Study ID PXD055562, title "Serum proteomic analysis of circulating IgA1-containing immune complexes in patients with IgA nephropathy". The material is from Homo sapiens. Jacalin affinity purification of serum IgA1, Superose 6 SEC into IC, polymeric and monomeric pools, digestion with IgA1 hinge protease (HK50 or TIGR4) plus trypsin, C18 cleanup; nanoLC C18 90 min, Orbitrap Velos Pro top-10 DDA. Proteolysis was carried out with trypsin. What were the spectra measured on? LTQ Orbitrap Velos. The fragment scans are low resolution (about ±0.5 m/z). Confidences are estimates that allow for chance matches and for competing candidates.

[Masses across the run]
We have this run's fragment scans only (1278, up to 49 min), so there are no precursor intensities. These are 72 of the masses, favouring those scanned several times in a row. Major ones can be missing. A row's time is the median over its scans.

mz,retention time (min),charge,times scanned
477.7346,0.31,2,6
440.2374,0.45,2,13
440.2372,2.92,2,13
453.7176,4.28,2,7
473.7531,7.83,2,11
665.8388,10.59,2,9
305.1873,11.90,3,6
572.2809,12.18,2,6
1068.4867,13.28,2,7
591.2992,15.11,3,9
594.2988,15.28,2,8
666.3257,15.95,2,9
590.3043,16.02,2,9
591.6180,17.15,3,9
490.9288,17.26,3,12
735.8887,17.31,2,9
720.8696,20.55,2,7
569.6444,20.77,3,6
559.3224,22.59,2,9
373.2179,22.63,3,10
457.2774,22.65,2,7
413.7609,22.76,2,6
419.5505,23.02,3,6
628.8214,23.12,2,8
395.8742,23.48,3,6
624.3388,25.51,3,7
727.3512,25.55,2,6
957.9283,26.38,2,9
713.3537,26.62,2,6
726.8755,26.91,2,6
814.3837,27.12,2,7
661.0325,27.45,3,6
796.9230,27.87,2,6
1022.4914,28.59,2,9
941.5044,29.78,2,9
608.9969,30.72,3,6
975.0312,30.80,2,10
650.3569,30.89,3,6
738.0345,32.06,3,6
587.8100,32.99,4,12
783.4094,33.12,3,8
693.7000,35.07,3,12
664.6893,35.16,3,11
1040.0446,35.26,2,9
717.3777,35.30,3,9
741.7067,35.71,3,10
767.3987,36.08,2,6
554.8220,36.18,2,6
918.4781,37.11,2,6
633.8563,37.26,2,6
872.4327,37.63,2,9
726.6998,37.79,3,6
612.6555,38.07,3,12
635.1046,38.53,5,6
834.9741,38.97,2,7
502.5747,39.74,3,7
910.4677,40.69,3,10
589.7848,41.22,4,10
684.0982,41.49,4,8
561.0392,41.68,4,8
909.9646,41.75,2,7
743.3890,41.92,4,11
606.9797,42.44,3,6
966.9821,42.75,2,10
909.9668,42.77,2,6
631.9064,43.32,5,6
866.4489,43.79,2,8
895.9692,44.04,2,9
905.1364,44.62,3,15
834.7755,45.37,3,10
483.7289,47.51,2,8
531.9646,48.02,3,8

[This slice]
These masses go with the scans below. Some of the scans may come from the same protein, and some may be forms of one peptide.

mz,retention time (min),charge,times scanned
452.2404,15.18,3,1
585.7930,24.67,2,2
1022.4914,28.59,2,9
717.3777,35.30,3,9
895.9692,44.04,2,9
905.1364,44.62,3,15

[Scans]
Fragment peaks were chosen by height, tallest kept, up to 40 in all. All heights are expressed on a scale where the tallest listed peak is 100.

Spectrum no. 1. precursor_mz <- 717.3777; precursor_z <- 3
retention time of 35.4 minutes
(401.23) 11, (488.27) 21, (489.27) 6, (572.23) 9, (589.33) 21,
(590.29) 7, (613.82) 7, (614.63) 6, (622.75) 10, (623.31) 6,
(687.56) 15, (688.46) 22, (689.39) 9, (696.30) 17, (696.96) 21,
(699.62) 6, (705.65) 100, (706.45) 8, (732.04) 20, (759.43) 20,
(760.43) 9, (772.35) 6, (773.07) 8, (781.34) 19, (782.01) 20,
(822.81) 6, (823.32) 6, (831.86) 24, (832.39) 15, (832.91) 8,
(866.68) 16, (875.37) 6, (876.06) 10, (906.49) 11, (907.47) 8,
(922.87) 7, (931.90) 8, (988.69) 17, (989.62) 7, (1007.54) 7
Peptide: ASRQEPSQGTTTFAVTSILR
Confidence in the match: 0.99
Peaks accounted for: 401.23 -> y3, 488.27 -> y4, 589.33 -> y5, 688.46 -> y6, 759.43 -> y7, 906.49 -> y8, 1007.54 -> y9, 622.75 -> b12++, 696.30 -> b13++, 732.04 -> b14++, 831.86 -> b16++, 875.37 -> b17++, 931.90 -> b18++, 988.69 -> b19++, 613.82 -> b12-H2O++, 772.35 -> b15-H2O++, 922.87 -> b18-H2O++, 572.23 -> b5 or b11++, 489.27 -> y4 13C, 590.29 -> y5 13C, 689.39 -> y6 13C, 760.43 -> y7 13C, 907.47 -> y8 13C

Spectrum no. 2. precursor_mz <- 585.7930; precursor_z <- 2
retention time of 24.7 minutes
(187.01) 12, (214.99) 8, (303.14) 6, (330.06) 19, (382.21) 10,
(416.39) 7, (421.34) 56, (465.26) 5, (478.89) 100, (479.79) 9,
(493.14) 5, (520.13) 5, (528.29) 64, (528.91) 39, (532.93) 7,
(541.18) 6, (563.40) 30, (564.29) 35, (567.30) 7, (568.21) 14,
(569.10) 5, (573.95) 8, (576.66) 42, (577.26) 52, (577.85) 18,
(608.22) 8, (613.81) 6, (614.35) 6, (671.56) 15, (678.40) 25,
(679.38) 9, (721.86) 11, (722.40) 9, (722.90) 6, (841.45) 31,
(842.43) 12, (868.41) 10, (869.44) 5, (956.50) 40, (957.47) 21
Peptide: DVDYDFLKR
Confidence in the match: 0.99
Peaks accounted for: 303.14 -> y2, 416.39 -> y3, 563.40 -> y4, 678.40 -> y5, 841.45 -> y6, 421.34 -> y6++, 956.50 -> y7, 478.89 -> y7++, 528.29 -> y8++, 214.99 -> b2, 330.06 -> b3, 493.14 -> b4, 608.22 -> b5, 868.41 -> b7, 187.01 -> a2, 465.26 -> a4, 577.26 -> p-H2O++, 679.38 -> y5 13C, 842.43 -> y6 13C, 869.44 -> b7 13C, 957.47 -> y7 13C

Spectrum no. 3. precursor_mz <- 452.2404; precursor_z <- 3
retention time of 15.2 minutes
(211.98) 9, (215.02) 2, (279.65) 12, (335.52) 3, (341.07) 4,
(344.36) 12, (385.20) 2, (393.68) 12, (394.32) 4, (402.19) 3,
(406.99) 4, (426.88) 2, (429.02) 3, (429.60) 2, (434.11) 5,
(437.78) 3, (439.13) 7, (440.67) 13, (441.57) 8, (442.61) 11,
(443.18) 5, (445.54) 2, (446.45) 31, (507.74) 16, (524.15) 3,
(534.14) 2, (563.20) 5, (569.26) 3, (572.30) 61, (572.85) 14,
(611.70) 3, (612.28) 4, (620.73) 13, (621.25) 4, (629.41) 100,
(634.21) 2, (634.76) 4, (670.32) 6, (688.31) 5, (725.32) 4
Peptide: PNEDIVERNIR
Confidence in the match: 0.99
Peaks accounted for: 402.19 -> y3, 279.65 -> y4++, 344.36 -> y5++, 393.68 -> y6++, 507.74 -> y8++, 572.30 -> y9++, 629.41 -> y10++, 211.98 -> b2, 341.07 -> b3, 569.26 -> b5, 439.13 -> b4-NH3, 620.73 -> y10-H2O++ or y10-NH3++, 446.45 -> p-H2O+++

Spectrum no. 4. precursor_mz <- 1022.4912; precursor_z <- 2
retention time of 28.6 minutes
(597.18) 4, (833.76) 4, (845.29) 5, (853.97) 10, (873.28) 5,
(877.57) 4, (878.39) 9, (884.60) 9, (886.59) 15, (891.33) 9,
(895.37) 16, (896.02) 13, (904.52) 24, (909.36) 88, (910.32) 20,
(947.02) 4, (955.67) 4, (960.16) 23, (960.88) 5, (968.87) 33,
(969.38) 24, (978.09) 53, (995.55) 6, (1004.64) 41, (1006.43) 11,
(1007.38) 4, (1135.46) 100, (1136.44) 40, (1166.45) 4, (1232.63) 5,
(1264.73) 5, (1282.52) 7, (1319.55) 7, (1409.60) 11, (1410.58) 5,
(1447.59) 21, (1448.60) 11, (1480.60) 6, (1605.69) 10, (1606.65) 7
Peptide: YLTWASRQEPSQGTTTFA
Confidence in the match: 0.99
Peaks accounted for: 597.18 -> y6, 909.36 -> y9, 1166.45 -> y11, 1409.60 -> y13, 1480.60 -> y14, 833.76 -> y15++, 884.60 -> y16++, 878.39 -> b7, 1006.43 -> b8, 1135.46 -> b9, 1232.63 -> b10, 1319.55 -> b11, 1447.59 -> b12, 1605.69 -> b14, 853.97 -> b15++, 904.52 -> b16++, 978.09 -> b17++, 891.33 -> y9-H2O, 895.37 -> b16-H2O++, 968.87 -> b17-H2O++, 910.32 -> y9 13C, 1007.38 -> b8 13C, 1136.44 -> b9 13C, 1410.58 -> y13 13C, 1448.60 -> b12 13C, 1606.65 -> b14 13C

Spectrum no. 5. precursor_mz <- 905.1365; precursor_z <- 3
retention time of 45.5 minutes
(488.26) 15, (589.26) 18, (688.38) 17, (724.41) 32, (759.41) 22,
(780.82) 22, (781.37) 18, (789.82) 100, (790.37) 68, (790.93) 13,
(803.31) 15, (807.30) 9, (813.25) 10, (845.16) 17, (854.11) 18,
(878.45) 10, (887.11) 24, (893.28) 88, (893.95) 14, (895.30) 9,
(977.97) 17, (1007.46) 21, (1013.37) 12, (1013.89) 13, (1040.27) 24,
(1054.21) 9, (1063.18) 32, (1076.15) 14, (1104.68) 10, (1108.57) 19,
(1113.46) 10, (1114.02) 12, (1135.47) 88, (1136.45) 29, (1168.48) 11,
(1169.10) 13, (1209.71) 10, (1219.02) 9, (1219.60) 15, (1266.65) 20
Against scan 1, this peptide measures about 563.28 Da heavier. Shared peaks include scan 1's y4, y5, y6, y7 and y9. Moved by the same mass, divided by the ion's charge: scan 1's b13++ to 977.97 (b17++ here), b14++ to 1013.89 (b18++ here).
Peptide: YLTWASRQEPSQGTTTFAVTSILR
Confidence in the match: 0.99
Peaks accounted for: 488.26 -> y4, 589.26 -> y5, 688.38 -> y6, 759.41 -> y7, 1007.46 -> y9, 1108.57 -> y10, 1209.71 -> y11, 1266.65 -> y12, 789.82 -> y15++, 1040.27 -> y19++, 1169.10 -> y21++, 1219.60 -> y22++, 813.25 -> y22+++, 878.45 -> b7, 1135.47 -> b9, 724.41 -> b12++, 803.31 -> b14++, 854.11 -> b15++, 977.97 -> b17++, 1013.89 -> b18++, 1063.18 -> b19++, 1114.02 -> b20++, 780.82 -> y15-H2O++, 1104.68 -> b20-H2O++, 1136.45 -> b9 13C

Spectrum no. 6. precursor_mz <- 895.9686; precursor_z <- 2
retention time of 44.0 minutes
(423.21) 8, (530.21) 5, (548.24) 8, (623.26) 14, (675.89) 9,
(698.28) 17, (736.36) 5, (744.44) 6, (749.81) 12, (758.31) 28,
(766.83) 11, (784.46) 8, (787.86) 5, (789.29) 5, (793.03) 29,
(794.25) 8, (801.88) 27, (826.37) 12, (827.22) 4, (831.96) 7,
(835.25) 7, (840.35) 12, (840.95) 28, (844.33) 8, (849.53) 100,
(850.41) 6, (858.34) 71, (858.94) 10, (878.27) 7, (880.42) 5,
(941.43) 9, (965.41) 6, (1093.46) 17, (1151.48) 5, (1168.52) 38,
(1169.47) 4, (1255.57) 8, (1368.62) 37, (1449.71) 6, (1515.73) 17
Peptide: NVKENIQDNISLFSLG
Confidence in the match: 0.99
Peaks accounted for: 423.21 -> y4, 623.26 -> y6, 736.36 -> y7, 965.41 -> y9, 1093.46 -> y10, 1449.71 -> y13, 789.29 -> y14++, 698.28 -> b6, 826.37 -> b7, 941.43 -> b8, 1168.52 -> b10, 1255.57 -> b11, 1368.62 -> b12, 1515.73 -> b13, 758.31 -> b13++, 801.88 -> b14++, 858.34 -> b15++, 1151.48 -> b10-NH3, 675.89 -> b12-H2O++, 793.03 -> b14-H2O++, 849.53 -> b15-H2O++, 827.22 -> b7 13C, 1169.47 -> b10 13C

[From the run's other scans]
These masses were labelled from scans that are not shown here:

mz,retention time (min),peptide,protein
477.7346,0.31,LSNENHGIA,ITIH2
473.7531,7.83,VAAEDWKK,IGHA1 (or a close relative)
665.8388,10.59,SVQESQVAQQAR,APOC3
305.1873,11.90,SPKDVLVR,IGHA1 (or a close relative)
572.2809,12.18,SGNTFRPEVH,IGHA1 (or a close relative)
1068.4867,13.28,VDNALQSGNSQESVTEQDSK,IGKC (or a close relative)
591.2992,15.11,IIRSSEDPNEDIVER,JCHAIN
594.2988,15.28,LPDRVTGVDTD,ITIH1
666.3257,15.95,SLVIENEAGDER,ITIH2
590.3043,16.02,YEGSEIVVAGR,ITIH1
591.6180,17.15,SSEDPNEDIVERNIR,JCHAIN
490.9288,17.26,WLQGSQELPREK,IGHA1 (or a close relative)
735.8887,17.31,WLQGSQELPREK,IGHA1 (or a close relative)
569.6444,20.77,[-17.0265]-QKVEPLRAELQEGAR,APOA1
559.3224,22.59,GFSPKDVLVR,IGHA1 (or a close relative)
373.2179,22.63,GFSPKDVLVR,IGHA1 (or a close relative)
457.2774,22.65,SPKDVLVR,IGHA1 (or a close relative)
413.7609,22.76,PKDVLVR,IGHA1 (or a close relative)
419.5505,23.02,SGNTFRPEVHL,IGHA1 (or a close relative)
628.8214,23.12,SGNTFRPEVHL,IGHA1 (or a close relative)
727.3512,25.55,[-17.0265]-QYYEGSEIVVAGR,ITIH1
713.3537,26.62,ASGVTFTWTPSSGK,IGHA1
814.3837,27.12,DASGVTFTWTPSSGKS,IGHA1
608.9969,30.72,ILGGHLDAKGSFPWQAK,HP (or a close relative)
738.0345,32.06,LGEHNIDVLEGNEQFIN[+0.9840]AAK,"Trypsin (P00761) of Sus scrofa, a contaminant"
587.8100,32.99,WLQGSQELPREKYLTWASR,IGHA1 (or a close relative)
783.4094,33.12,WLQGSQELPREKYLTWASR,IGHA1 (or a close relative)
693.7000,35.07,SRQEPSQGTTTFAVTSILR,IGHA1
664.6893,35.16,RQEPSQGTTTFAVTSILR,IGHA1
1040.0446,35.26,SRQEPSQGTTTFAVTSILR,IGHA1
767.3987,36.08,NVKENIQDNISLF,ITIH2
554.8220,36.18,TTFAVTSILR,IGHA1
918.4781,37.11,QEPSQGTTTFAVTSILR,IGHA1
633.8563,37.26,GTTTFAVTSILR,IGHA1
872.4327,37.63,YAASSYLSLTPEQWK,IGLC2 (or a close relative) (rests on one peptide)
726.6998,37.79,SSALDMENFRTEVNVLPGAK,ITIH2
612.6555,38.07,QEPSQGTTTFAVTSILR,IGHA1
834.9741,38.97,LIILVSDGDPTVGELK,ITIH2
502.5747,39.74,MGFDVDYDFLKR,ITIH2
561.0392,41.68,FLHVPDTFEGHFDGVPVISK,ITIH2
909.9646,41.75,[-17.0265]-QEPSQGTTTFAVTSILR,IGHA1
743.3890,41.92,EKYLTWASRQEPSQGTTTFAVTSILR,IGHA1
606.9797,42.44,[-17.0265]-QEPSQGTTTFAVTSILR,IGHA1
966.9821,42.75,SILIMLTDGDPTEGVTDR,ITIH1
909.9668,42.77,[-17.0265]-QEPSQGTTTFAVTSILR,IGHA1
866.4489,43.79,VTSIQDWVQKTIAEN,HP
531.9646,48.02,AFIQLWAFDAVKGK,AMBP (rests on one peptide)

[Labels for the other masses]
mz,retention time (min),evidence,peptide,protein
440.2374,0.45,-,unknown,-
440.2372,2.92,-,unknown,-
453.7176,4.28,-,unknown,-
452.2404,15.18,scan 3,PNEDIVERNIR,JCHAIN
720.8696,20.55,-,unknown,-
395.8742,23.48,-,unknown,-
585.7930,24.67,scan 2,DVDYDFLKR,ITIH2
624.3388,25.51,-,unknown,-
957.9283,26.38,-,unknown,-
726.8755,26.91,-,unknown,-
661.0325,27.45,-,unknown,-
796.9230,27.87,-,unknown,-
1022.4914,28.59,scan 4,YLTWASRQEPSQGTTTFA,IGHA1
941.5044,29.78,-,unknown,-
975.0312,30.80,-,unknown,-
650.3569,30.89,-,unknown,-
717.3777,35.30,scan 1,ASRQEPSQGTTTFAVTSILR,IGHA1
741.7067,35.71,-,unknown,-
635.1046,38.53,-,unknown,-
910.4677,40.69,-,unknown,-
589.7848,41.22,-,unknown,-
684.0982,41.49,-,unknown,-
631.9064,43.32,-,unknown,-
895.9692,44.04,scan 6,NVKENIQDNISLFSLG,ITIH2
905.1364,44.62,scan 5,YLTWASRQEPSQGTTTFAVTSILR,IGHA1
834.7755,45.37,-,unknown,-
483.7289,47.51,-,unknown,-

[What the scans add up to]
- Scans 1, 4 and 5: 3 peptides of Immunoglobulin heavy constant alpha 1 (IGHA1, P01876). These scans cover residues 276-299 of its 398 residues.
- Scans 2 and 6: 2 peptides of Inter-alpha-trypsin inhibitor heavy chain H2 (ITIH2, P19823). These scans cover residues 437-452 and 456-464 of its 946 residues.